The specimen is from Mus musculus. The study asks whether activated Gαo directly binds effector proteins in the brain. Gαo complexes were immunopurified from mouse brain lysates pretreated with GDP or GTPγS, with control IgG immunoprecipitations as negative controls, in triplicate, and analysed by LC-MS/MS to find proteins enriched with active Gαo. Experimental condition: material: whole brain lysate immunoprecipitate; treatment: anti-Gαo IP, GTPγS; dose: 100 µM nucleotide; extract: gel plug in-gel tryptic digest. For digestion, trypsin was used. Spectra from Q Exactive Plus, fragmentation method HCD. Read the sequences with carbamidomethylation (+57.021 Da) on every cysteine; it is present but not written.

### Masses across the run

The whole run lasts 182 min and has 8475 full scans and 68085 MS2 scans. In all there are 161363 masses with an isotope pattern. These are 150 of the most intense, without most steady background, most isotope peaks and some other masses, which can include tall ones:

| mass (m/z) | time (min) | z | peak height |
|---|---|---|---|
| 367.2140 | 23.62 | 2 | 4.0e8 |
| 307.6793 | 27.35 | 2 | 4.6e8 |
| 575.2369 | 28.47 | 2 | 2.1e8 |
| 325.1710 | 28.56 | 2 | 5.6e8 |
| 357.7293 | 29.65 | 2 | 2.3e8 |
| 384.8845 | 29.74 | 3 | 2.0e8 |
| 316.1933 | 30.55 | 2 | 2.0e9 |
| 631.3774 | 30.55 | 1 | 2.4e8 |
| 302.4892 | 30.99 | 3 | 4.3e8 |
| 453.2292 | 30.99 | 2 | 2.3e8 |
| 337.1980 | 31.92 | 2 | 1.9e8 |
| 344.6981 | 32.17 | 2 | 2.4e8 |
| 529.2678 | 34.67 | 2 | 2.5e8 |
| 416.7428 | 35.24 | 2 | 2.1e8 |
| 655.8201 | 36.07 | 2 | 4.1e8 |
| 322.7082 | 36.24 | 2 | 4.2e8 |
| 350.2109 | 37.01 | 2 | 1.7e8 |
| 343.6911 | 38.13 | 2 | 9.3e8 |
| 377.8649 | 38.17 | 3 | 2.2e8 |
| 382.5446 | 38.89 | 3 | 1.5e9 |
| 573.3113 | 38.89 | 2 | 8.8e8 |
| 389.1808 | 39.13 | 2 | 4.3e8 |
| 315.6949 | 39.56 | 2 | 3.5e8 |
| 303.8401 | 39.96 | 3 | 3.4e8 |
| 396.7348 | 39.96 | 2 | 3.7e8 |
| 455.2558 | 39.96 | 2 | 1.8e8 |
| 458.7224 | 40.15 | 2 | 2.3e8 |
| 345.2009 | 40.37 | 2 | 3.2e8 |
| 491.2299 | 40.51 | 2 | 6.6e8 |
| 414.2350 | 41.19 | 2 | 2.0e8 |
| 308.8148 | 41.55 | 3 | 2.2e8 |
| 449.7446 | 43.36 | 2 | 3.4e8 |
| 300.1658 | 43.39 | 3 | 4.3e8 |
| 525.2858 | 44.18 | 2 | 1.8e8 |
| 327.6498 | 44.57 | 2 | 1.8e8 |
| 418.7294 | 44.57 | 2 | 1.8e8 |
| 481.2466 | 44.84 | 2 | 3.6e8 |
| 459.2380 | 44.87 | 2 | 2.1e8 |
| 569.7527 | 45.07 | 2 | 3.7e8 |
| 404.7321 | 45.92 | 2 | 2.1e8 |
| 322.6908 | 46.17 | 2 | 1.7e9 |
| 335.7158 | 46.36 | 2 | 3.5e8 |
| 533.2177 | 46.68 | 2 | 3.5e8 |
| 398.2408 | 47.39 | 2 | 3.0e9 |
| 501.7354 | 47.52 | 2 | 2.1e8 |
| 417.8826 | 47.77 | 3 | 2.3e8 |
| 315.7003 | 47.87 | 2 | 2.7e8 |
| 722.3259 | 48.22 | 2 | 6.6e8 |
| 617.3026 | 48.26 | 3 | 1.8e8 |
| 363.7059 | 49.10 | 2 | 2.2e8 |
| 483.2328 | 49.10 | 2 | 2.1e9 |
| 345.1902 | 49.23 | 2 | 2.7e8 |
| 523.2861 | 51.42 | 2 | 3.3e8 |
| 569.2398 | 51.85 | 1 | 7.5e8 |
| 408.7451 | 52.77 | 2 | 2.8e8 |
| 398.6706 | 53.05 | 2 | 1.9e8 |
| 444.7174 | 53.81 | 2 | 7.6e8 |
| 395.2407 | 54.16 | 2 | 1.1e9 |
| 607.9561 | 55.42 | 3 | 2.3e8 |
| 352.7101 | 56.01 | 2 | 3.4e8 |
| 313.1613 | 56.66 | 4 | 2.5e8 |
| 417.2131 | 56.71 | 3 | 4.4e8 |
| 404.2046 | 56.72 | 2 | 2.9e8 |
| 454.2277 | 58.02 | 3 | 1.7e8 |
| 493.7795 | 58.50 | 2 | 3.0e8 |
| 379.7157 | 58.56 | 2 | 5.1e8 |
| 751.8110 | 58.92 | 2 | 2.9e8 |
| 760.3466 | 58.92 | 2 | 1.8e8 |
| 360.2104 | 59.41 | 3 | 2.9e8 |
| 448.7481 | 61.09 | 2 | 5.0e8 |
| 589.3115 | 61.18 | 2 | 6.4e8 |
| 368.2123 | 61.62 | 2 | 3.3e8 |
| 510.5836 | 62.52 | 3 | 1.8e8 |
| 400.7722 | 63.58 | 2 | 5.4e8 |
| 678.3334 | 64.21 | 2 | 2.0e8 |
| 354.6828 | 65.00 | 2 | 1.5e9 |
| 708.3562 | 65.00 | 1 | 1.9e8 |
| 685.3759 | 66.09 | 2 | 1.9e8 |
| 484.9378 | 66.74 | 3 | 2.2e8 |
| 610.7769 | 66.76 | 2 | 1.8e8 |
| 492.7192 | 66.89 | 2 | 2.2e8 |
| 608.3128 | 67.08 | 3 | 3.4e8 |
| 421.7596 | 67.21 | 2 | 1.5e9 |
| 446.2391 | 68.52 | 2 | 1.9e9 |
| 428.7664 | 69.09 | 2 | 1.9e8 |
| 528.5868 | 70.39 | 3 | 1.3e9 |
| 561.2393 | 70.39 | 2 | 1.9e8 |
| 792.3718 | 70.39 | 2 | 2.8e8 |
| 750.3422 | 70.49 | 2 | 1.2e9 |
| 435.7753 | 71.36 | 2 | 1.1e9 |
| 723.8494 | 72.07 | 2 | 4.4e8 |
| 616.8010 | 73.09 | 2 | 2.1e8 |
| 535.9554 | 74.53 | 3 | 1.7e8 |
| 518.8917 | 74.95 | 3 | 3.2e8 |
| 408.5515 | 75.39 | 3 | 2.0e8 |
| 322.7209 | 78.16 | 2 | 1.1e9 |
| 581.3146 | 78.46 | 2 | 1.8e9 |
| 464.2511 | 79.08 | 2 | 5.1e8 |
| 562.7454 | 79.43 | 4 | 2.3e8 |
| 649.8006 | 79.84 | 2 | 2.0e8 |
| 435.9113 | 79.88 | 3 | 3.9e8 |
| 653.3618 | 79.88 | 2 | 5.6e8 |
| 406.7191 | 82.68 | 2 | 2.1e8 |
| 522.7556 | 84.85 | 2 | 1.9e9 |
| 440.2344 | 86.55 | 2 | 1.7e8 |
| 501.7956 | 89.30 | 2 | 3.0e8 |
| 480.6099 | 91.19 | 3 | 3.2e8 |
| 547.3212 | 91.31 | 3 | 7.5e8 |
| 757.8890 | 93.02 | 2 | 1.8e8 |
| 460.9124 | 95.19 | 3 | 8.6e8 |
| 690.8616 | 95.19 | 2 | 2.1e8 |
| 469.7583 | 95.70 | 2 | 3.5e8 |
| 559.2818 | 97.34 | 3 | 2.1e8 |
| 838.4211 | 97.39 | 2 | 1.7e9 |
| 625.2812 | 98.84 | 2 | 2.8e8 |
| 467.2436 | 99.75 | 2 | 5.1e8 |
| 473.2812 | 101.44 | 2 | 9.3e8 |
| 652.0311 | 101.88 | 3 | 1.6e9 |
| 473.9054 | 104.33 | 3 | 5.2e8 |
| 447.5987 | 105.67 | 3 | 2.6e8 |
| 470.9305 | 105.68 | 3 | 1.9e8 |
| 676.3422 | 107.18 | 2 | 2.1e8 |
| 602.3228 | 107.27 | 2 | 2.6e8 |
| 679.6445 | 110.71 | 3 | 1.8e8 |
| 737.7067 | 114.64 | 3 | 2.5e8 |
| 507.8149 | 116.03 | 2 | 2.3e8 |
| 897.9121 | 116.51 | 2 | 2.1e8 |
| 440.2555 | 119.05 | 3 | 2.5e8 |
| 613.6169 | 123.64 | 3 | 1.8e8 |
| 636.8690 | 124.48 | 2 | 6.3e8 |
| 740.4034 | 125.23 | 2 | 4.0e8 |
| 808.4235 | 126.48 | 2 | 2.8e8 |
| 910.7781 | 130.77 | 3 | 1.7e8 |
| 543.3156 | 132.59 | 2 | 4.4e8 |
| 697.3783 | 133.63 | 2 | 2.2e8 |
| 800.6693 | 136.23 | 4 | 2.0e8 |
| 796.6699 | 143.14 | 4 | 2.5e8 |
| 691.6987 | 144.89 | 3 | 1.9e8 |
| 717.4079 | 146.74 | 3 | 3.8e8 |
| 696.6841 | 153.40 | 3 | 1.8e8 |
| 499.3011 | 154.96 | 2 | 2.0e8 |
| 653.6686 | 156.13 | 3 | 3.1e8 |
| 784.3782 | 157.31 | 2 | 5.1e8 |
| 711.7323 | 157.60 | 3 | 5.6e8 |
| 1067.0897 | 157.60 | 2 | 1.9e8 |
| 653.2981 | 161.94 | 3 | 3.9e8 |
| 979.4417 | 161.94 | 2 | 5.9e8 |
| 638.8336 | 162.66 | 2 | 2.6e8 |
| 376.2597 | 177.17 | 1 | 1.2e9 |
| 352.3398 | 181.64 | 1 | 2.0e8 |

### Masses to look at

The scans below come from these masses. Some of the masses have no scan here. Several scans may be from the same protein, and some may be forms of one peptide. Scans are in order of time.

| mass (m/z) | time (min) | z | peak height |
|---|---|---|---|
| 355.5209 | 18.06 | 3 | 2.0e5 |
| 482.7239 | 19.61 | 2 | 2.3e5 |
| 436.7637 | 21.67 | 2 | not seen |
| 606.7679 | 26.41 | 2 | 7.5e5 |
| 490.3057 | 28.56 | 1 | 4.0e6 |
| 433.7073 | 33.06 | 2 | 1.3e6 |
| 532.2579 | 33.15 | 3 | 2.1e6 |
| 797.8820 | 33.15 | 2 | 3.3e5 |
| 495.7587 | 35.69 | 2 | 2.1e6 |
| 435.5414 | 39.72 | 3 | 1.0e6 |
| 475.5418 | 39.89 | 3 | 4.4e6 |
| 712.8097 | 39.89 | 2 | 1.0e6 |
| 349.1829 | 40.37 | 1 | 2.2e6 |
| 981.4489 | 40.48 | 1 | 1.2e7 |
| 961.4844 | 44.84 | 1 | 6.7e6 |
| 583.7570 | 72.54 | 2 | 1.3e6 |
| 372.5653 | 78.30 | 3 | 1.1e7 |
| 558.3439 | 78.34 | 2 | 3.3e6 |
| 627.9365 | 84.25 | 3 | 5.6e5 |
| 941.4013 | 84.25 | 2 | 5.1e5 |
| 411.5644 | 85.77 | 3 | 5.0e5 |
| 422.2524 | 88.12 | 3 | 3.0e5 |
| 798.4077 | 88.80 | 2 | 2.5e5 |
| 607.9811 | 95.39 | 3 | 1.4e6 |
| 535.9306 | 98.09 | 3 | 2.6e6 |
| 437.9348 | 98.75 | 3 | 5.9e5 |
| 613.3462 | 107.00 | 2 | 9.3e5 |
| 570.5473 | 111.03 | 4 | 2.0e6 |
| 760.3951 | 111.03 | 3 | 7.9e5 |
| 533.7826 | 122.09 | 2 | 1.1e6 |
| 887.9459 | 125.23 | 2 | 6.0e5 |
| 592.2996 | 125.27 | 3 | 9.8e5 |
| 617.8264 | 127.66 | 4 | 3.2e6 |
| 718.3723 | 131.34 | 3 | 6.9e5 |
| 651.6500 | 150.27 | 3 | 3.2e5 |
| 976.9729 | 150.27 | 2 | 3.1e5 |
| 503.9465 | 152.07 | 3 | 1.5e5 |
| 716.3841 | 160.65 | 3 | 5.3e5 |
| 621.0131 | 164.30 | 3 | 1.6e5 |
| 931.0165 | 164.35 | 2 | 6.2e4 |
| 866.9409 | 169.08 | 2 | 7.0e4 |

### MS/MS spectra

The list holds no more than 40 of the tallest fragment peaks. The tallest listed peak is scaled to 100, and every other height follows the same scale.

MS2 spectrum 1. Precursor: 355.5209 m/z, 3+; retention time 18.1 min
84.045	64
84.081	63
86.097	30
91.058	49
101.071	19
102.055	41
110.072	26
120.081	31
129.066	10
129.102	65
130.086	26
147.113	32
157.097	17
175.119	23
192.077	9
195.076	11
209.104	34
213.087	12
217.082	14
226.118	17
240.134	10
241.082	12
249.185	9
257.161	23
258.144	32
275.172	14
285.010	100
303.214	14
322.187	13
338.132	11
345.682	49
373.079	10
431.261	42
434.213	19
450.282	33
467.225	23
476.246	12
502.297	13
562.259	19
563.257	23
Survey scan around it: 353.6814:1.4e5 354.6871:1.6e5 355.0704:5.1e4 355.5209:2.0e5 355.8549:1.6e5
Peak labels:
y1 +K: 147.113
y2 +Q: 275.172
y4 +GV: 431.261
y5 +A: 502.297
b2 +AH: 209.104
b4 +PQ: 434.213
b5 +E: 563.257
y1-H2O: 129.102
y1-NH3: 130.086
y2-H2O: 257.161
y2-NH3: 258.144
imm. E-H2O: 84.045
imm. K-NH3: 84.081
imm. Q: 101.071
imm. E: 102.055
imm. H: 110.072
Call: AHPQEAGVQK
Confidence: almost certain
Protein: Armadillo repeat-containing protein 6 (Armc6, Q8BNU0)

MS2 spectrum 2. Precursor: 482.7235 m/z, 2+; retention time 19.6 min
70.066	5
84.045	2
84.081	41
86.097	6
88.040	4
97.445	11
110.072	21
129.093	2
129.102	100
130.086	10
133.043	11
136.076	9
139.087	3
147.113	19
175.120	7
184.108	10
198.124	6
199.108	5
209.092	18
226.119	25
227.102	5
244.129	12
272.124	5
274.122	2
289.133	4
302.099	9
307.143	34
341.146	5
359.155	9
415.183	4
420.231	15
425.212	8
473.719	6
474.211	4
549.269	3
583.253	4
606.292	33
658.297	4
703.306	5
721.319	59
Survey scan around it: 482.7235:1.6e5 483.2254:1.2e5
Peak labels:
y1 +K: 147.113
y2 +C: 307.143
y3 +L: 420.231
y4 +E: 549.269
y5 +G: 606.292
y6 +D: 721.319
y7²⁺ +K: 425.212
b2 +DK: 244.129
b3 +D: 359.155
b6 +GEL: 658.297
y1-H2O: 129.102
y1-NH3: 130.086
y2-H2O: 289.133
y6-H2O: 703.306
b2-H2O: 226.119
b2-NH3: 227.102
b3-H2O: 341.146
a1: 88.040
precursor-H2O²⁺: 473.719
precursor-NH3²⁺: 474.211
int LC: 274.122
int DGE: 302.099
int DGEL: 415.183
imm. E-H2O: 84.045
imm. K-NH3: 84.081
imm. L/I: 86.097
imm. C(cam): 133.043
Call: DKDGELCK
Confidence: almost certain
Protein: Tripartite motif-containing protein 2 (Trim2, Q9ESN6)

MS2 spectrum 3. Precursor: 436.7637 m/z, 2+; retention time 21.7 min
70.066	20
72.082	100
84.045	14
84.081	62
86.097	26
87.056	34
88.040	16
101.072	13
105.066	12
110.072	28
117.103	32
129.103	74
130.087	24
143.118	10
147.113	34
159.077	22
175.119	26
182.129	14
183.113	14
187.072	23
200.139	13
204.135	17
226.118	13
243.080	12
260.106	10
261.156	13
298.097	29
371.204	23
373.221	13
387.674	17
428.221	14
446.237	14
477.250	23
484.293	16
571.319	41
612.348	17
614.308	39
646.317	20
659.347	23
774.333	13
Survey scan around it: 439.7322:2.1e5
Peak labels: none made
Call: no reliable match

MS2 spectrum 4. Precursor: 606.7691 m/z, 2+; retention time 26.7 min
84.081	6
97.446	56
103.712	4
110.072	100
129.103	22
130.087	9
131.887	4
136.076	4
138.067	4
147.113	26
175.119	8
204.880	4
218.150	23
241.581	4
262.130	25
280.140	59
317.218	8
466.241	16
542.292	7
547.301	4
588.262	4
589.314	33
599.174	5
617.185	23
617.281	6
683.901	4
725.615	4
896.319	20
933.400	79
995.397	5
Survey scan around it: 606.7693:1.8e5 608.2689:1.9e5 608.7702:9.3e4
Peak labels:
y1 +K: 147.113
y2 +A: 218.150
y3 +V: 317.218
y8: 933.400
b3 +AAH: 280.140
b8: 896.319
b9 +V: 995.397
y1-H2O: 129.103
y1-NH3: 130.087
b3-H2O: 262.130
int PDCED: 617.185
imm. K-NH3: 84.081
imm. H: 110.072
Call: AAHPDCEDVAK
Confidence: highly likely
Protein: Armadillo repeat-containing protein 6 (Armc6, Q8BNU0)

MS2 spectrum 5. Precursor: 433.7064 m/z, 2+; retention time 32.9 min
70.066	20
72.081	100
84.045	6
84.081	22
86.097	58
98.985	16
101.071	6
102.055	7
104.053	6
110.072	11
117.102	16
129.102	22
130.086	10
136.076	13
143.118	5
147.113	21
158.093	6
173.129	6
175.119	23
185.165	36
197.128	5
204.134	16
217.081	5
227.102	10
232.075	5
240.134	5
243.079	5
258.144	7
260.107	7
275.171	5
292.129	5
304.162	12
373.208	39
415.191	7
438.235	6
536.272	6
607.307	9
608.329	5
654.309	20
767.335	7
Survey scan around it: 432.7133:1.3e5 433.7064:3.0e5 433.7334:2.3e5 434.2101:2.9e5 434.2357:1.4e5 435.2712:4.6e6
Peak labels:
y1 +K: 147.113
y3 +PE: 373.208
y4 +Y: 536.272
y5 +A: 607.307
y5²⁺: 304.162
y6 +C: 767.335
b2 +VC: 260.107
y1-H2O: 129.102
y1-NH3: 130.086
y2-H2O: 258.144
int PE: 227.102
int CA: 232.075
imm. P: 70.066
imm. V: 72.081
imm. E-H2O: 84.045
imm. K-NH3: 84.081
imm. E: 102.055
imm. Y: 136.076
Call: VCAYPEK
Confidence: almost certain
Protein: WD repeat-containing protein 47 (Wdr47, Q8CGF6)

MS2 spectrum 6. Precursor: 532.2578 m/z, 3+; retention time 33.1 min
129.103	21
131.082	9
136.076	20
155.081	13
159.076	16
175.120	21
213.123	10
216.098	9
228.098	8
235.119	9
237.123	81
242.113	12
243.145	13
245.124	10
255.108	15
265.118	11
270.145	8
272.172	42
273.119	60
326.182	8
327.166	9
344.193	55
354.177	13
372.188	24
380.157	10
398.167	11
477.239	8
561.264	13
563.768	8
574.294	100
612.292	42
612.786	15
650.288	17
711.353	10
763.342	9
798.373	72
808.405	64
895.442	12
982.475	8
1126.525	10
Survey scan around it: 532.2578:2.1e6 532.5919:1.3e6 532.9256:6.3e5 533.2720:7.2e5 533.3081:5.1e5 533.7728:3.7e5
Peak labels:
y1 +R: 175.120
y5: 477.239
y6 +P: 574.294
y7 +H: 711.353
y8 +P: 808.405
y9 +S: 895.442
y10 +S: 982.475
y12 +GS: 1126.525
y12²⁺: 563.768
y13²⁺ +P: 612.292
b2 +TG: 159.076
b3 +G: 216.098
b4 +G: 273.119
b5 +V: 372.188
y2-NH3: 245.124
b4-H2O: 255.108
b5-H2O: 354.177
a2: 131.082
a5: 344.193
int PG: 155.081
int PH: 235.119
int PGS: 242.113
Call: TGGGVPGSSSPHPGTGSR
Confidence: almost certain
Protein: Arf-GAP with GTPase, ANK repeat and PH domain-containing protein 2 (Agap2, Q3UHD9)

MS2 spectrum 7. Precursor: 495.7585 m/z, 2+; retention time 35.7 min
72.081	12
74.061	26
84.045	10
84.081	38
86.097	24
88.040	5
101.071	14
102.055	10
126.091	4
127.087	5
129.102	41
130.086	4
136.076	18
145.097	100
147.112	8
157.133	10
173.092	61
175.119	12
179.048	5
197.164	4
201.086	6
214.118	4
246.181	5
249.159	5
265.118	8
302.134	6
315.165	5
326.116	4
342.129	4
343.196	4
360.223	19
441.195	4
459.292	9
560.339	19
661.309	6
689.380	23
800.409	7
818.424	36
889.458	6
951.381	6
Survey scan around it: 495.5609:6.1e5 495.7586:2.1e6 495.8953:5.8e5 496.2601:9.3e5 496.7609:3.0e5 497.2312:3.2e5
Peak labels:
y1 +K: 147.112
y2 +V: 246.181
y3 +N: 360.223
y4 +V: 459.292
y5 +T: 560.339
y6 +E: 689.380
y7 +E: 818.424
y8 +A: 889.458
b2 +TA: 173.092
b3 +E: 302.134
y1-H2O: 129.102
y1-NH3: 130.086
y3-NH3: 343.196
y7-H2O: 800.409
a1: 74.061
a2: 145.097
int AE: 201.086
int VN: 214.118
int TVN: 315.165
imm. V: 72.081
imm. E-H2O: 84.045
imm. K-NH3: 84.081
imm. E: 102.055
Call: TAEETVNVK
Confidence: almost certain
Protein: WD repeat-containing protein 47 (Wdr47, Q8CGF6)

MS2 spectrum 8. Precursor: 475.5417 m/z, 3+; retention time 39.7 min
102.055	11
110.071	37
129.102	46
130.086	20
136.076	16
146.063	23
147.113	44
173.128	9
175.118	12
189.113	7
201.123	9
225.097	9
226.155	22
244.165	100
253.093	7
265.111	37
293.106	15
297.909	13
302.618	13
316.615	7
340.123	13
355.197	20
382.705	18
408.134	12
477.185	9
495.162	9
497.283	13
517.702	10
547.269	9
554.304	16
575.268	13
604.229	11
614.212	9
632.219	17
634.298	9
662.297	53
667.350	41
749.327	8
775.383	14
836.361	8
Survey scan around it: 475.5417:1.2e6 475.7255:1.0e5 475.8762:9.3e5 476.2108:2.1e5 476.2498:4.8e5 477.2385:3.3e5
Peak labels:
y1 +K: 147.113
y2 +P: 244.165
y5 +SDE: 575.268
y6 +S: 662.297
y7 +L: 775.383
y1-H2O: 129.102
y1-NH3: 130.086
y2-H2O: 226.155
y3-H2O: 355.197
b2-H2O: 293.106
b3-H2O: 408.134
b4-H2O: 495.162
b5-H2O: 632.219
b5-H2O²⁺: 316.615
b9-H2O²⁺: 517.702
a1: 146.063
int LS-CO: 173.128
int LS: 201.123
int SH: 225.097
int HD: 253.093
int HDS: 340.123
int HDSH: 477.185
imm. E: 102.055
imm. H: 110.071
Call: [+42.0106]-MHDSHLSSDEPK
Confidence: about even
Protein: Excitatory amino acid transporter 2 (Slc1a2, P43006), if the peptide is right

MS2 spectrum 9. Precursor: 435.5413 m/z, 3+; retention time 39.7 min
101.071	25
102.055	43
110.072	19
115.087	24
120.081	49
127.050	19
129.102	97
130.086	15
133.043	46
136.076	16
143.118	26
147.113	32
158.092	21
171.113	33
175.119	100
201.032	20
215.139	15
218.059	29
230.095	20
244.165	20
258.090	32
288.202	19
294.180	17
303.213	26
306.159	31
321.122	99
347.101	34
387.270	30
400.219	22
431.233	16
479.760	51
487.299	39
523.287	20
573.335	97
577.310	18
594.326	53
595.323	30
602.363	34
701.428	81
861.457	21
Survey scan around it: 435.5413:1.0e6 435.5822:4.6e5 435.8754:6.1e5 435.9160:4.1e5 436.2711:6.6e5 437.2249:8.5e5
Peak labels:
y1 +R: 175.119
y2 +L: 288.202
y3 +V: 387.270
y5 +GE: 573.335
y6 +K: 701.428
y7 +C: 861.457
y7²⁺: 431.233
y8²⁺ +P: 479.760
b2 +CG: 218.059
b3 +E: 347.101
y1-NH3: 158.092
a1: 133.043
imm. E: 102.055
Call: CGEPCKGEVLR
Confidence: almost certain
Protein: Actin-binding LIM protein 1 (Ablim1, Q8K4G5)

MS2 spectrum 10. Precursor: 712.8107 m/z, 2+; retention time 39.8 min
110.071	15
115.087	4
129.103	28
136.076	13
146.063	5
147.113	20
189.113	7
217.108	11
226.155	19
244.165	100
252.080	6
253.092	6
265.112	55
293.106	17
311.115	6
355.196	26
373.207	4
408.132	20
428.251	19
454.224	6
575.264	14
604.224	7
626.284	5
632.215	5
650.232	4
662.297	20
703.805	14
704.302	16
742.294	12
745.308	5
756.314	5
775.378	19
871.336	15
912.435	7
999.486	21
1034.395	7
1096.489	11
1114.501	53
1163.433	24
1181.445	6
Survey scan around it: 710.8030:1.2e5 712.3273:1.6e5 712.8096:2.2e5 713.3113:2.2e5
Peak labels:
y1 +K: 147.113
y2 +P: 244.165
y3 +E: 373.207
y5 +SD: 575.264
y6 +S: 662.297
y7 +L: 775.378
y8 +H: 912.435
y9 +S: 999.486
y10 +D: 1114.501
y11²⁺ +H: 626.284
b2 +[+26.0157]-M[+15.9949]H: 311.115
b5 +DSH: 650.232
b10: 1181.445
y1-H2O: 129.103
y2-H2O: 226.155
y3-H2O: 355.196
y10-H2O: 1096.489
b2-H2O: 293.106
b3-H2O: 408.132
b5-H2O: 632.215
b6-H2O: 745.308
b9-H2O: 1034.395
b10-H2O: 1163.433
a1: 146.063
precursor-H2O²⁺: 703.805
precursor-NH3²⁺: 704.302
int HD: 253.092
imm. H: 110.071
Call: [+26.0157]-M[+15.9949]HDSHLSSDEPK
Confidence: highly likely
Protein: Excitatory amino acid transporter 2 (Slc1a2, P43006)

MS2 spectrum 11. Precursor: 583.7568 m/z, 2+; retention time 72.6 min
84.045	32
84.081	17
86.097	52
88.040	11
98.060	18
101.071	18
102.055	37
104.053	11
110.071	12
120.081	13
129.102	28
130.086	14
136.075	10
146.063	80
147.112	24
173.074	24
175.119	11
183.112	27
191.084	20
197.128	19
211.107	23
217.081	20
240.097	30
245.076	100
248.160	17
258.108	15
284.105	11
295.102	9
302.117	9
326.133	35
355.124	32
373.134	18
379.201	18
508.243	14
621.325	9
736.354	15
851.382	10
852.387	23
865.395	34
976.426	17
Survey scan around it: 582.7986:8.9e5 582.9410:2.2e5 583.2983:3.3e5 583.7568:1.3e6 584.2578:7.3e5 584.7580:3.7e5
Peak labels:
y1 +K: 147.112
y2 +T: 248.160
y3 +M: 379.201
y4 +E: 508.243
y5 +I: 621.325
y6 +D: 736.354
y7 +E: 865.395
b2 +[+42.0106]-MQ: 302.117
y1-H2O: 129.102
y1-NH3: 130.086
y8-NH3: 976.426
b2-H2O: 284.105
a1: 146.063
int QED-H2O: 355.124
int QED: 373.134
imm. E-H2O: 84.045
imm. K-NH3: 84.081
imm. L/I: 86.097
imm. D: 88.040
imm. Q: 101.071
imm. E: 102.055
imm. M: 104.053
Call: [+42.0106]-MQEDIEMTK
Confidence: highly likely
Protein: Excitatory amino acid transporter 2 (Slc1a2, P43006)

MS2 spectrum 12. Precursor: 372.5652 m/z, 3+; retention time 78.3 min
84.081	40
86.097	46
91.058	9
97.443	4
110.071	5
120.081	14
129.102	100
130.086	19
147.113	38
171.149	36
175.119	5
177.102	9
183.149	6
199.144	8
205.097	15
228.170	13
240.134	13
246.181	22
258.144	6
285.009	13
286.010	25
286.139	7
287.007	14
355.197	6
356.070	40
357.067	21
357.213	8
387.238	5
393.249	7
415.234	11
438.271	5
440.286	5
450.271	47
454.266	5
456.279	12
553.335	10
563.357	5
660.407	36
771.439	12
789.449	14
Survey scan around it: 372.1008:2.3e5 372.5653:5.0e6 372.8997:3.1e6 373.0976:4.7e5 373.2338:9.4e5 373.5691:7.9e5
Peak labels:
y1 +K: 147.113
y2 +V: 246.181
y3 +F: 393.249
y4 +G: 450.271
y5 +L: 563.357
y6 +P: 660.407
y7 +E: 789.449
b2 +VV: 199.144
b4 +KE: 456.279
b5 +P: 553.335
y1-H2O: 129.102
y1-NH3: 130.086
y2-H2O: 228.170
y7-H2O: 771.439
b4-H2O: 438.271
a2: 171.149
int GF-CO: 177.102
int GF: 205.097
int KE-H2O: 240.134
int KE: 258.144
int KEP: 355.197
int VKE: 357.213
int PLGF: 415.234
int VKEP: 454.266
imm. K-NH3: 84.081
imm. L/I: 86.097
imm. F: 120.081
Call: VVKEPLGFVK
Confidence: almost certain
Protein: Synaptophysin (Syp, Q62277)

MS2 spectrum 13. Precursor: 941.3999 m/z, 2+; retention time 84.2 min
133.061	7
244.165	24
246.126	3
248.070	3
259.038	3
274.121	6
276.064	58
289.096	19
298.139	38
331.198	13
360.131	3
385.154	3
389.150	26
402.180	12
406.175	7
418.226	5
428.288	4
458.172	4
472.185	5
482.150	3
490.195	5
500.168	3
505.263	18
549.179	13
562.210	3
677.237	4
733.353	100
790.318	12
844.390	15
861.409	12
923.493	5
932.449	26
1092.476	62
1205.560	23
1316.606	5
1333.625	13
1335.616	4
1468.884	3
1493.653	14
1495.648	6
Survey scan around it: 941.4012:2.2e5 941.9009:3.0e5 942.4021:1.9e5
Peak labels:
y2 +PK: 244.165
y3 +S: 331.198
y4 +S: 418.226
y5 +S: 505.263
y7 +PM: 733.353
y8 +Q: 861.409
y9 +A: 932.449
y10 +C: 1092.476
y11 +L: 1205.560
y12 +Q: 1333.625
y13 +C: 1493.653
b2 +DC: 276.064
b3 +L: 389.150
b4 +C: 549.179
b5 +Q: 677.237
b6 +L: 790.318
y8-NH3: 844.390
y12-NH3: 1316.606
a2: 248.070
int CL-CO: 246.126
int CL: 274.121
int CQ: 289.096
int CAQ: 360.131
int LCQ: 402.180
int PMSSS: 490.195
int CLCQ: 562.210
Call: DCLCQLCAQPMSSSPK
Confidence: almost certain
Protein: Actin-binding LIM protein 1 (Ablim1, Q8K4G5)

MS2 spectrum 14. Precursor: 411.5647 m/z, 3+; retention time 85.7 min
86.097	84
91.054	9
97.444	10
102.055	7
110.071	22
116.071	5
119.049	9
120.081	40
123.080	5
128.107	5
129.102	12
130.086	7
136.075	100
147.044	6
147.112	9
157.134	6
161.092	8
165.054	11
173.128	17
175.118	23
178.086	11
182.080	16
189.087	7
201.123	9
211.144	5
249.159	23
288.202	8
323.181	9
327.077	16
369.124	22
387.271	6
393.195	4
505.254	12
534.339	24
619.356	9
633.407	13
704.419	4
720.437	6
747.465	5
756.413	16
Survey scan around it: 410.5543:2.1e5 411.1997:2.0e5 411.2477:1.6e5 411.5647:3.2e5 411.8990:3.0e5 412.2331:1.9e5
Peak labels:
y1 +Y: 182.080
y5: 619.356
y6 +H: 756.413
a2: 249.159
int IS-CO: 173.128
int IS: 201.123
int PL: 211.144
imm. L/I: 86.097
imm. H: 110.071
imm. Y: 136.075
Call: YISIHRPLAY
Confidence: more likely than not
Protein: Cannabinoid receptor 1 (Cnr1, P47746), if the peptide is right

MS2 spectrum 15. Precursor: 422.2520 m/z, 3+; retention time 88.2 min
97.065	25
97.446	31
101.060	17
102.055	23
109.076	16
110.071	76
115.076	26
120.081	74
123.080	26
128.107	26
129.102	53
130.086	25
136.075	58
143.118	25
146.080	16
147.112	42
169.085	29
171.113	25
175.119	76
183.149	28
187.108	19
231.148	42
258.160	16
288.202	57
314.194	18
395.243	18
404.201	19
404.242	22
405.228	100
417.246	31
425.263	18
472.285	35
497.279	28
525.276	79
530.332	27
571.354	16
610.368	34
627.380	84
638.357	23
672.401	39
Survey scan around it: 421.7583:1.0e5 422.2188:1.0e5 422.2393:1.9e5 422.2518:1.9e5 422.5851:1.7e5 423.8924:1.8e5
Peak labels:
y1 +R: 175.119
y2 +I: 288.202
y3 +E: 417.246
y4 +I: 530.332
y5 +P: 627.380
y5²⁺: 314.194
b5: 525.276
b6 +I: 638.357
a1: 102.055
a5: 497.279
a6: 610.368
Call: ERPAAIPIEIR
Confidence: almost certain
Protein: Serine/threonine-protein kinase 38-like (Stk38l, Q7TSE6)

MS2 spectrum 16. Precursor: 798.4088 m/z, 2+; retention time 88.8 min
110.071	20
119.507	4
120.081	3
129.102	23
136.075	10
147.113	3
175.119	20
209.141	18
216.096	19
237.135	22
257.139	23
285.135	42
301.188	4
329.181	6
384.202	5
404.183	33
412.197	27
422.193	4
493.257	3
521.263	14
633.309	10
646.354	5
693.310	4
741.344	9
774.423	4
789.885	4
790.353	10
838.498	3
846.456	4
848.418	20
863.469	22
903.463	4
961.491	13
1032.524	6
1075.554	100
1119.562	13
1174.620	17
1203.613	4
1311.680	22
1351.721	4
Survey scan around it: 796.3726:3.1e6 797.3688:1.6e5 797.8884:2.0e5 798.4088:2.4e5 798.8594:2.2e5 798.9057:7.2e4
Peak labels:
y1 +R: 175.119
y7: 863.469
y9 +PD: 1075.554
y10 +V: 1174.620
y11 +H: 1311.680
b2 +HF: 285.135
b3 +H: 422.193
b4 +V: 521.263
b3-H2O: 404.183
a2: 257.139
int HV-CO: 209.141
int HV: 237.135
int FHV: 384.202
imm. H: 110.071
imm. F: 120.081
imm. Y: 136.075
Call: HFHVPDQGINIYR
Confidence: highly likely
Protein: Actin-binding LIM protein 1 (Ablim1, Q8K4G5)

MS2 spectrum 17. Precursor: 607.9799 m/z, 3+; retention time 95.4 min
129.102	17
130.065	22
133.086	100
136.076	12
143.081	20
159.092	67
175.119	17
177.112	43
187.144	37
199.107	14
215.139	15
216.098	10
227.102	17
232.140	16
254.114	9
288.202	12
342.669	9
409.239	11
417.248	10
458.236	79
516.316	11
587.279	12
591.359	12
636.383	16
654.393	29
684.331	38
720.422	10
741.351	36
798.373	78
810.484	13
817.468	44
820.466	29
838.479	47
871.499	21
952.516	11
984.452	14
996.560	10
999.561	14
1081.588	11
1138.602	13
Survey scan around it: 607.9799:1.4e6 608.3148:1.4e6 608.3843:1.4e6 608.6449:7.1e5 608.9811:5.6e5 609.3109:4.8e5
Peak labels:
y1 +R: 175.119
y2 +G: 232.140
y4 +PE: 458.236
y5 +E: 587.279
y6 +P: 684.331
y6²⁺: 342.669
y7 +G: 741.351
y8 +G: 798.373
y9 +W: 984.452
b6: 654.393
b8 +PS: 838.479
b10 +WG: 1081.588
b11 +G: 1138.602
b6-H2O: 636.383
b8-H2O: 820.466
a8: 810.484
int PE-CO: 199.107
int PE: 227.102
imm. W: 159.092
Call: RPLLSSPSWGGPEPEGR
Confidence: almost certain
Protein: Arf-GAP with GTPase, ANK repeat and PH domain-containing protein 2 (Agap2, Q3UHD9)

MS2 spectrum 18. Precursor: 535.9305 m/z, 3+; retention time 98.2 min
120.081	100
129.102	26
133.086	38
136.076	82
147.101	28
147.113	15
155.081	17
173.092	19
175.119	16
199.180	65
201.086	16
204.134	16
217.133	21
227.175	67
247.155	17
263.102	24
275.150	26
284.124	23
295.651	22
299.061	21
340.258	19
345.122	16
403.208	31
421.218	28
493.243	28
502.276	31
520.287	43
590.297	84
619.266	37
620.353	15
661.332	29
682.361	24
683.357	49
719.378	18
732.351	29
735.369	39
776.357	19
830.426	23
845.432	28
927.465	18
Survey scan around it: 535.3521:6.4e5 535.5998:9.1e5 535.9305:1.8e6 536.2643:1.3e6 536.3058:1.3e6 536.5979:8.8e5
Peak labels:
y1 +K: 147.113
y4 +SCV: 493.243
y5 +P: 590.297
y5²⁺: 295.651
y6 +A: 661.332
y7 +D: 776.357
b3 +[+42.0106]-LHQ: 421.218
b4 +V: 520.287
b5 +Y: 683.357
b6 +F: 830.426
y1-H2O: 129.102
b2-H2O: 275.150
b3-H2O: 403.208
b4-H2O: 502.276
int FD: 263.102
int DAP: 284.124
int PSC: 345.122
imm. F: 120.081
imm. Y: 136.076
Call: [+42.0106]-LHQVYFDAPSCVK
Confidence: highly likely
Protein: Synaptophysin (Syp, Q62277)

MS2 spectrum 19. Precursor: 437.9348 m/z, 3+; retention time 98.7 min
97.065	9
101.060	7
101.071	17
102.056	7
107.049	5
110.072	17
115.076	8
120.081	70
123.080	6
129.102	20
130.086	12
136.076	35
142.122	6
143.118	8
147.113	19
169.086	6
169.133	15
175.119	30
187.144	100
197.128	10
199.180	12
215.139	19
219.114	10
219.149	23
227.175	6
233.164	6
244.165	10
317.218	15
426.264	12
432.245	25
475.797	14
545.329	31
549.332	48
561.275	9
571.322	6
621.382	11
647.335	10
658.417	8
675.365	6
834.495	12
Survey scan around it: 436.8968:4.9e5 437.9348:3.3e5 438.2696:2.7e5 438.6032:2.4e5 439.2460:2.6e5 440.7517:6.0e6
Peak labels:
y1 +R: 175.119
y8²⁺: 426.264
y9²⁺ +V: 475.797
y10²⁺ +F: 549.332
b2 +TI: 215.139
y5-NH3: 621.382
y8-NH3: 834.495
b2-H2O: 197.128
a2: 187.144
imm. F: 120.081
Call: TIFVGGVPRPLR
Confidence: highly likely
Protein: Cytoplasmic polyadenylation element-binding protein 2 (Cpeb2, Q812E0) (or a close relative)

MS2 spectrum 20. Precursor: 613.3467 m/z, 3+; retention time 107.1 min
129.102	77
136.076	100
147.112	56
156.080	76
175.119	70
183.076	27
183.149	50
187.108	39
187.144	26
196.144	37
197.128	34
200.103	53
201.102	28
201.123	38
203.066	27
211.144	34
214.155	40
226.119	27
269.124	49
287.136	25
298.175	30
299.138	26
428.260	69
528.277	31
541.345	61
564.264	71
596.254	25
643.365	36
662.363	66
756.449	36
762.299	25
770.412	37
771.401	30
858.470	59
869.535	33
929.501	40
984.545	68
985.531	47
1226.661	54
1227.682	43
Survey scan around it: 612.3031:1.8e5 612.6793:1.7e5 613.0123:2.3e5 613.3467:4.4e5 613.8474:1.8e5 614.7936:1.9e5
Peak labels:
y1 +K: 147.112
y9: 858.470
y10 +A: 929.501
y13 +PSL: 1226.661
b2 +AQ: 200.103
b3 +S: 287.136
y1-H2O: 129.102
b2-NH3: 183.076
b3-H2O: 269.124
int AGP: 226.119
int SLP: 298.175
Call: AQSLPLPSLAGPDASVGKK with an M+2 precursor
Confidence: highly likely
Protein: Spectrin beta chain (Sptb, Q3UGX2)

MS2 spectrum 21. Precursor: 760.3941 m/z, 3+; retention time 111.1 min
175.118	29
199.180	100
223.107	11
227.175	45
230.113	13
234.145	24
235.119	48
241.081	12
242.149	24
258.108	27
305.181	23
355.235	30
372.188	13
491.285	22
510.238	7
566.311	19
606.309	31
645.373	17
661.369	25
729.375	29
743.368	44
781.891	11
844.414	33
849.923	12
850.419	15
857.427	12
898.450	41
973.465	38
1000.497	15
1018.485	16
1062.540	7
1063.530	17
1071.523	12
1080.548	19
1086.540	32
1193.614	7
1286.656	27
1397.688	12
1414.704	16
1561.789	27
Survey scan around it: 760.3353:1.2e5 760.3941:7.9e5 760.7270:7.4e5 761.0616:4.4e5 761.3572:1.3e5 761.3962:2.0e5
Peak labels:
y2 +SK: 234.145
y3 +A: 305.181
y5 +SV: 491.285
y6 +D: 606.309
y7 +H: 743.368
y7²⁺: 372.188
y8 +T: 844.414
y9 +E: 973.465
y10 +L: 1086.540
y12 +SL: 1286.656
y13 +Q: 1414.704
y14 +F: 1561.789
y15²⁺ +H: 849.923
y16²⁺ +P: 898.450
b2 +IL: 227.175
b3 +Q: 355.235
b9: 1080.548
b10 +L: 1193.614
y13-NH3: 1397.688
y18-NH3²⁺: 1018.485
b9-H2O: 1062.540
b9-NH3: 1063.530
a2: 199.180
int QE-CO: 230.113
int PH: 235.119
int LQ: 242.149
int QE: 258.108
y15²⁺ M+1: 850.419
Call: ILQEPHFQSLLETHDSVASK
Confidence: almost certain
Protein: MAGUK p55 subfamily member 2 (Mpp2, Q9WV34)

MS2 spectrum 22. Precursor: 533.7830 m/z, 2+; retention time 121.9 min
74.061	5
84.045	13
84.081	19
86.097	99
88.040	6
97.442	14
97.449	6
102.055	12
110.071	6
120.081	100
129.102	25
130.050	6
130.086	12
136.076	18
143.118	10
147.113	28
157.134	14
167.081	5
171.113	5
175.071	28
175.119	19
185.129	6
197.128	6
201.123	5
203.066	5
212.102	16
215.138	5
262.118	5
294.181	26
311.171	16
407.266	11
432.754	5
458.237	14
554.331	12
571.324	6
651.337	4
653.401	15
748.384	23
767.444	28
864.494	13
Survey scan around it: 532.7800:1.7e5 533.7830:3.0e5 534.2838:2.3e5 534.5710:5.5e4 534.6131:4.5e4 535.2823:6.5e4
Peak labels:
y1 +K: 147.113
y2 +F: 294.181
y3 +L: 407.266
y4 +F: 554.331
y5 +V: 653.401
y6 +N: 767.444
y7 +P: 864.494
y7²⁺: 432.754
b2 +DS: 203.066
y1-H2O: 129.102
y1-NH3: 130.086
a1: 88.040
a2: 175.071
int PN: 212.102
int PNV: 311.171
int PNVF: 458.237
int PNVFL: 571.324
imm. K-NH3: 84.081
imm. L/I: 86.097
imm. F: 120.081
Call: DSPNVFLFK
Confidence: almost certain
Protein: Cannabinoid receptor 1 (Cnr1, P47746)

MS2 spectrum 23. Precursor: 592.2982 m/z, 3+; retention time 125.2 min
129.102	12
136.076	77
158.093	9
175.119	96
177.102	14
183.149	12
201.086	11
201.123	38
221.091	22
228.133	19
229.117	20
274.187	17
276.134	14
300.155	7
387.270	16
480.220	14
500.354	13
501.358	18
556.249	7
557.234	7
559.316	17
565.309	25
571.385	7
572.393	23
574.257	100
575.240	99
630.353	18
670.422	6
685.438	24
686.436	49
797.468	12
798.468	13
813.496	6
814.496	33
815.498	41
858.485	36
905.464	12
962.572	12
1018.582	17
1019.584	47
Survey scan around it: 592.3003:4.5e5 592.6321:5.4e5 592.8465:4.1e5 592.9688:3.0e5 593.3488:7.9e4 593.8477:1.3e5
Peak labels:
y1 +R: 175.119
y5: 559.316
y6 +A: 630.353
y9 +SST: 905.464
b2 +DL: 229.117
b3 +A: 300.155
y1-NH3: 158.093
a2: 201.123
Call: DLAELAEQSSTAAELAR
Confidence: highly likely
Protein: MAGUK p55 subfamily member 2 (Mpp2, Q9WV34)

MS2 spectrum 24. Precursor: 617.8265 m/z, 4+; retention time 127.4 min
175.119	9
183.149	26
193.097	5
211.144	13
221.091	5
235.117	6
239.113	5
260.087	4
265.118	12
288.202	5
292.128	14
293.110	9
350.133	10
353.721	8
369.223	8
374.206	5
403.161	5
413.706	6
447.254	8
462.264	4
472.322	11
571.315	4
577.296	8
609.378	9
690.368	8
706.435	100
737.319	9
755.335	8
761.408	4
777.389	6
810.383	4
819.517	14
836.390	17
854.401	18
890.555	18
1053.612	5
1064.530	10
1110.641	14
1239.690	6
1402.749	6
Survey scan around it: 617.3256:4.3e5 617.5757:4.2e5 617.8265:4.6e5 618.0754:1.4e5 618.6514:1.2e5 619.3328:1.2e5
Peak labels:
y1 +R: 175.119
y2 +L: 288.202
y4 +LA: 472.322
y6 +SF: 706.435
y6²⁺: 353.721
Call: TVSERSCPGAVVLGNSFSFLALR with an M+1 precursor
Confidence: about even
Protein: Uncharacterized protein (4632427I20Rik, Q3V1I2), if the peptide is right

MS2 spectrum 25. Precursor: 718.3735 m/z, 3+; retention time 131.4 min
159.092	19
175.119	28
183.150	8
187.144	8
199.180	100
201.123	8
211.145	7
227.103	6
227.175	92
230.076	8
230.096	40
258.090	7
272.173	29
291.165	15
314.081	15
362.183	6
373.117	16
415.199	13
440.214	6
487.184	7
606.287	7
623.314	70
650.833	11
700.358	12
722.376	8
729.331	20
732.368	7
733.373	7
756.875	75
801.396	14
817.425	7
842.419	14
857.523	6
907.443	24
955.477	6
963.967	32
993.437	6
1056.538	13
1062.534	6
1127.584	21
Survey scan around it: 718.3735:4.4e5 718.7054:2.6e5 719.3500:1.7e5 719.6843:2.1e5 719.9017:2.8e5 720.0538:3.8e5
Peak labels:
y1 +R: 175.119
y5: 623.314
y6 +V: 722.376
y11²⁺: 650.833
y13²⁺ +PD: 756.875
y16²⁺ +LWD: 963.967
b2 +LI: 227.175
y5-NH3: 606.287
a2: 199.180
int TV: 201.123
int LWD: 415.199
imm. W: 159.092
Call: LILWDPDRYGTTVPYTSR
Confidence: highly likely
Protein: MAGUK p55 subfamily member 2 (Mpp2, Q9WV34)

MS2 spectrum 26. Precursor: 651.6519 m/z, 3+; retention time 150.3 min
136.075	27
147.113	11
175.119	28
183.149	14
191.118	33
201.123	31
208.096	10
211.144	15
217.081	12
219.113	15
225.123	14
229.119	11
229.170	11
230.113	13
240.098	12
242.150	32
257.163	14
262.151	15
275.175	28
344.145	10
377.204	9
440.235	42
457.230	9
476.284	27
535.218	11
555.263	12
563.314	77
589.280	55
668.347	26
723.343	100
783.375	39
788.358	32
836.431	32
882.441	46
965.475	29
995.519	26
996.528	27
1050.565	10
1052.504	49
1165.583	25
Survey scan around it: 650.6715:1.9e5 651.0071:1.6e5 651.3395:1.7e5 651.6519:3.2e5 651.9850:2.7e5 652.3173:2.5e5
Peak labels:
y1 +R: 175.119
y2 +S: 262.151
y4 +TL: 476.284
y5 +S: 563.314
y6 +C: 723.343
y7 +L: 836.431
y8 +E: 965.475
y9 +S: 1052.504
y10 +L: 1165.583
b2 +AF: 219.113
b5 +SDN: 535.218
b8 +PGV: 788.358
a2: 191.118
int LS: 201.123
int SE: 217.081
Call: AFSDNPGVLSELCSTLSR
Confidence: almost certain
Protein: Armadillo repeat-containing protein 6 (Armc6, Q8BNU0)
Likely co-fragmented peptide: LQQELDDLLVDLDHQR, 3+, precursor 650.67. Ions: b2 242.150, y3 440.235, y4 555.263, y5 668.347, y6 783.375, y7 882.441

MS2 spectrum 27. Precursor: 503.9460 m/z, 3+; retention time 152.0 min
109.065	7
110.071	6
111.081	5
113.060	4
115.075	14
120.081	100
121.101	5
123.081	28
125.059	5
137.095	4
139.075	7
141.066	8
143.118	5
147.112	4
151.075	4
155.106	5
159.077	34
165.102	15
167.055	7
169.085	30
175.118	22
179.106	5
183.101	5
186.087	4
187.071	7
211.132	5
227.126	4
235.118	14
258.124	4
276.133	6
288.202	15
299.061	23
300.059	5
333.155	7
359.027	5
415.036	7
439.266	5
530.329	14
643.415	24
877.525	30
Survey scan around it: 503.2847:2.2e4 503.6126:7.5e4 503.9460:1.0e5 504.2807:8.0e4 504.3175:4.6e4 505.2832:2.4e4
Peak labels:
y1 +R: 175.118
y2 +L: 288.202
y4 +LE: 530.329
y5 +L: 643.415
y7 +PH: 877.525
y7²⁺: 439.266
b2 +DA: 187.071
a2: 159.077
int QG: 186.087
int PH: 235.118
int FQ: 276.133
int FQG: 333.155
imm. H: 110.071
imm. F: 120.081
Call: DAFQGLPHLLELR with an M+1 precursor
Confidence: almost certain
Protein: Toll-like receptor 5 (Tlr5, Q9JLF7)

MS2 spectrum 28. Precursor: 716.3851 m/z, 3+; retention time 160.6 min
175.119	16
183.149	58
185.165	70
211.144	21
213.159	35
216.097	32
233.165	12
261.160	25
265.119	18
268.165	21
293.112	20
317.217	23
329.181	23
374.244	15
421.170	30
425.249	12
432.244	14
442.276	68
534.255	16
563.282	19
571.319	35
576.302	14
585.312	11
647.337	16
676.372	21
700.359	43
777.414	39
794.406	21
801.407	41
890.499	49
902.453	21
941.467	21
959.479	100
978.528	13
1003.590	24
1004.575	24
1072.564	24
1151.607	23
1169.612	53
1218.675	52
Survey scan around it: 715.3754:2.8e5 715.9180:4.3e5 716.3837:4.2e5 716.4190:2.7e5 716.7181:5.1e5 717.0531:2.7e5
Peak labels:
y1 +R: 175.119
y4 +PLG: 442.276
y5 +E: 571.319
y6 +E: 700.359
y7 +T: 801.407
y8 +T: 902.453
y9 +G: 959.479
y10 +L: 1072.564
y11 +P: 1169.612
y11²⁺: 585.312
b2 +YE: 293.112
b3 +Q: 421.170
b4 +L: 534.255
b5 +L: 647.337
b6 +F: 794.406
b8 +LA: 978.528
y4-NH3: 425.249
y9-H2O: 941.467
y11-H2O: 1151.607
y11-H2O²⁺: 576.302
a2: 265.119
int PL-CO: 183.149
int PL: 211.144
int LF-CO: 233.165
int LF: 261.160
int PLG: 268.165
int LLF: 374.244
Call: YEQLLFLAPLGTTEEPLGR
Confidence: almost certain
Protein: Arf-GAP with GTPase, ANK repeat and PH domain-containing protein 2 (Agap2, Q3UHD9)

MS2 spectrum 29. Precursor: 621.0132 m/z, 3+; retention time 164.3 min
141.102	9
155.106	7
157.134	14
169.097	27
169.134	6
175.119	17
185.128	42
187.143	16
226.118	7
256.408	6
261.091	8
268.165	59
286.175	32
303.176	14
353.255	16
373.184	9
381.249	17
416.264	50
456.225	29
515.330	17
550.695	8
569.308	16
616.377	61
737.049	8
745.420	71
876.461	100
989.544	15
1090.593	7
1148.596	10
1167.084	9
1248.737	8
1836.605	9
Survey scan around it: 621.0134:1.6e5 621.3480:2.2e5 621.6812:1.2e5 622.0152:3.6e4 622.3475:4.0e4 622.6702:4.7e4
Peak labels:
y1 +R: 175.119
y2 +Q: 303.176
y3 +I: 416.264
y4 +V: 515.330
y5 +T: 616.377
y6 +E: 745.420
y7 +M: 876.461
y8 +I: 989.544
y9 +T: 1090.593
b2 +IA: 185.128
b3 +T: 286.175
b3-H2O: 268.165
b4-H2O: 381.249
a2: 157.134
int PA-CO: 141.102
int PA: 169.097
int ME: 261.091
int PAFG: 373.184
Call: IATIPAFGTIMETVIQR
Confidence: almost certain
Protein: RAB11-binding protein RELCH (Relch, Q148V7)

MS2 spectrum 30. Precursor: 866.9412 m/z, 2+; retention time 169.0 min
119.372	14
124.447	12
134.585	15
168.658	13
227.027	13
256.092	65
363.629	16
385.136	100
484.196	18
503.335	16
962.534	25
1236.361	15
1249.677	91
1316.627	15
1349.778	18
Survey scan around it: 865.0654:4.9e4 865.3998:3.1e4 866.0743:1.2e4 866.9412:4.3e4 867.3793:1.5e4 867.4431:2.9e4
Peak labels:
y8: 962.534
y11 +SSL: 1249.677
b2 +[+26.0157]-ND: 256.092
b3 +E: 385.136
b4 +V: 484.196
Call: [+26.0157]-NDEVSSLDAFLDLIR
Confidence: about even
Protein: Excitatory amino acid transporter 2 (Slc1a2, P43006), if the peptide is right

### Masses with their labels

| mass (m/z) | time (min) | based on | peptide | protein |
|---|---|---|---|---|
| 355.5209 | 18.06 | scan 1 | AHPQEAGVQK | Armc6 |
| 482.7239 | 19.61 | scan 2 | DKDGELCK | Trim2 |
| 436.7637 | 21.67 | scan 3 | unassigned | - |
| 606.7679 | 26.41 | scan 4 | AAHPDCEDVAK | Armc6 |
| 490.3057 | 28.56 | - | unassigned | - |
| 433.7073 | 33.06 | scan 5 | VCAYPEK | Wdr47 |
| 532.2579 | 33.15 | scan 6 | TGGGVPGSSSPHPGTGSR | Agap2 |
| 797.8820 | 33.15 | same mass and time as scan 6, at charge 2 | TGGGVPGSSSPHPGTGSR | Agap2 |
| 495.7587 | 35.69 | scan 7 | TAEETVNVK | Wdr47 |
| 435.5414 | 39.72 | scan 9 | CGEPCKGEVLR | Ablim1 |
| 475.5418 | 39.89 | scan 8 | [+42.0106]-MHDSHLSSDEPK (only a guess) | Slc1a2, if the peptide is right |
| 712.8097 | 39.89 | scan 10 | [+26.0157]-M[+15.9949]HDSHLSSDEPK | Slc1a2 |
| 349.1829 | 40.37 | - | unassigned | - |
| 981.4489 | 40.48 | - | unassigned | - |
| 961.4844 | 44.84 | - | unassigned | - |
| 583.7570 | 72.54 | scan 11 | [+42.0106]-MQEDIEMTK | Slc1a2 |
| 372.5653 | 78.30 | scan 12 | VVKEPLGFVK | Syp |
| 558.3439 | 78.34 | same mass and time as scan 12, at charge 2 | VVKEPLGFVK | Syp |
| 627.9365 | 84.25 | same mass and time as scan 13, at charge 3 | DCLCQLCAQPMSSSPK | Ablim1 |
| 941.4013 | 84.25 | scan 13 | DCLCQLCAQPMSSSPK | Ablim1 |
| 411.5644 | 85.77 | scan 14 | YISIHRPLAY (uncertain) | Cnr1, if the peptide is right |
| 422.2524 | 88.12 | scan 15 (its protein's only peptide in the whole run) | ERPAAIPIEIR | Stk38l (rests on one peptide) |
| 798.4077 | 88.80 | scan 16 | HFHVPDQGINIYR | Ablim1 |
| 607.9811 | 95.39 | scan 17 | RPLLSSPSWGGPEPEGR | Agap2 |
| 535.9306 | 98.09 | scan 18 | [+42.0106]-LHQVYFDAPSCVK | Syp |
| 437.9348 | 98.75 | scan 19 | TIFVGGVPRPLR | Cpeb2 (or a close relative) |
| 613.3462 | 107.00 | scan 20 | AQSLPLPSLAGPDASVGKK with an M+2 precursor | Sptb |
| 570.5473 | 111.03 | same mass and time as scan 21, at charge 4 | ILQEPHFQSLLETHDSVASK | Mpp2 |
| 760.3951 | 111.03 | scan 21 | ILQEPHFQSLLETHDSVASK | Mpp2 |
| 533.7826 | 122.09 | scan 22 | DSPNVFLFK | Cnr1 |
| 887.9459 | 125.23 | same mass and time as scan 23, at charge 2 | DLAELAEQSSTAAELAR | Mpp2 |
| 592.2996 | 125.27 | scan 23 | DLAELAEQSSTAAELAR | Mpp2 |
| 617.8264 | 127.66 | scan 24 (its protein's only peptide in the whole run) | TVSERSCPGAVVLGNSFSFLALR with an M+1 precursor (uncertain) | Uncharacterized protein (Q3V1I2), if the peptide is right (rests on one peptide) |
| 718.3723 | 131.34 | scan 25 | LILWDPDRYGTTVPYTSR | Mpp2 |
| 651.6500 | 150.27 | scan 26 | AFSDNPGVLSELCSTLSR | Armc6 |
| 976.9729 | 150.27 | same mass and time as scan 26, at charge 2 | AFSDNPGVLSELCSTLSR | Armc6 |
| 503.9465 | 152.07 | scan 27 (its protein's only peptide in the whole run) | DAFQGLPHLLELR with an M+1 precursor | Tlr5 (rests on one peptide) |
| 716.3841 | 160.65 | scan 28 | YEQLLFLAPLGTTEEPLGR | Agap2 |
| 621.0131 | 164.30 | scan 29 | IATIPAFGTIMETVIQR | Relch |
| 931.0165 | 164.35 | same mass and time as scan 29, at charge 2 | IATIPAFGTIMETVIQR | Relch |
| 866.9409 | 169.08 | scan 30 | [+26.0157]-NDEVSSLDAFLDLIR (only a guess) | Slc1a2, if the peptide is right |

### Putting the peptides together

- Scans 1, 4 and 26: 3 peptides of Armadillo repeat-containing protein 6 (Armc6, Q8BNU0). These scans cover residues 260-277, 390-399 and 433-443 of its 468 residues.
- Scans 5 and 7: 2 peptides of WD repeat-containing protein 47 (Wdr47, Q8CGF6). These scans cover residues 2-10 and 633-639 of its 920 residues.
- Scans 6, 17 and 28: 3 peptides of Arf-GAP with GTPase, ANK repeat and PH domain-containing protein 2 (Agap2, Q3UHD9). These scans cover residues 142-176 and 1032-1050 of its 1186 residues.
- Scans 9, 13 and 16: 3 peptides of Actin-binding LIM protein 1 (Ablim1, Q8K4G5). These scans cover residues 102-112, 203-218 and 595-607 of its 861 residues.
- Scans 10 and 11: 2 peptides of Excitatory amino acid transporter 2 (Slc1a2, P43006). These scans cover residues 18-29 and 509-517 of its 572 residues. Scans 8 and 30 may belong here too.
- Scans 12 and 18: 2 peptides of Synaptophysin (Syp, Q62277). These scans cover residues 21-30 and 77-89 of its 314 residues.
- Scans 21, 23 and 25: 3 peptides of MAGUK p55 subfamily member 2 (Mpp2, Q9WV34). These scans cover residues 77-113 and 370-387 of its 552 residues.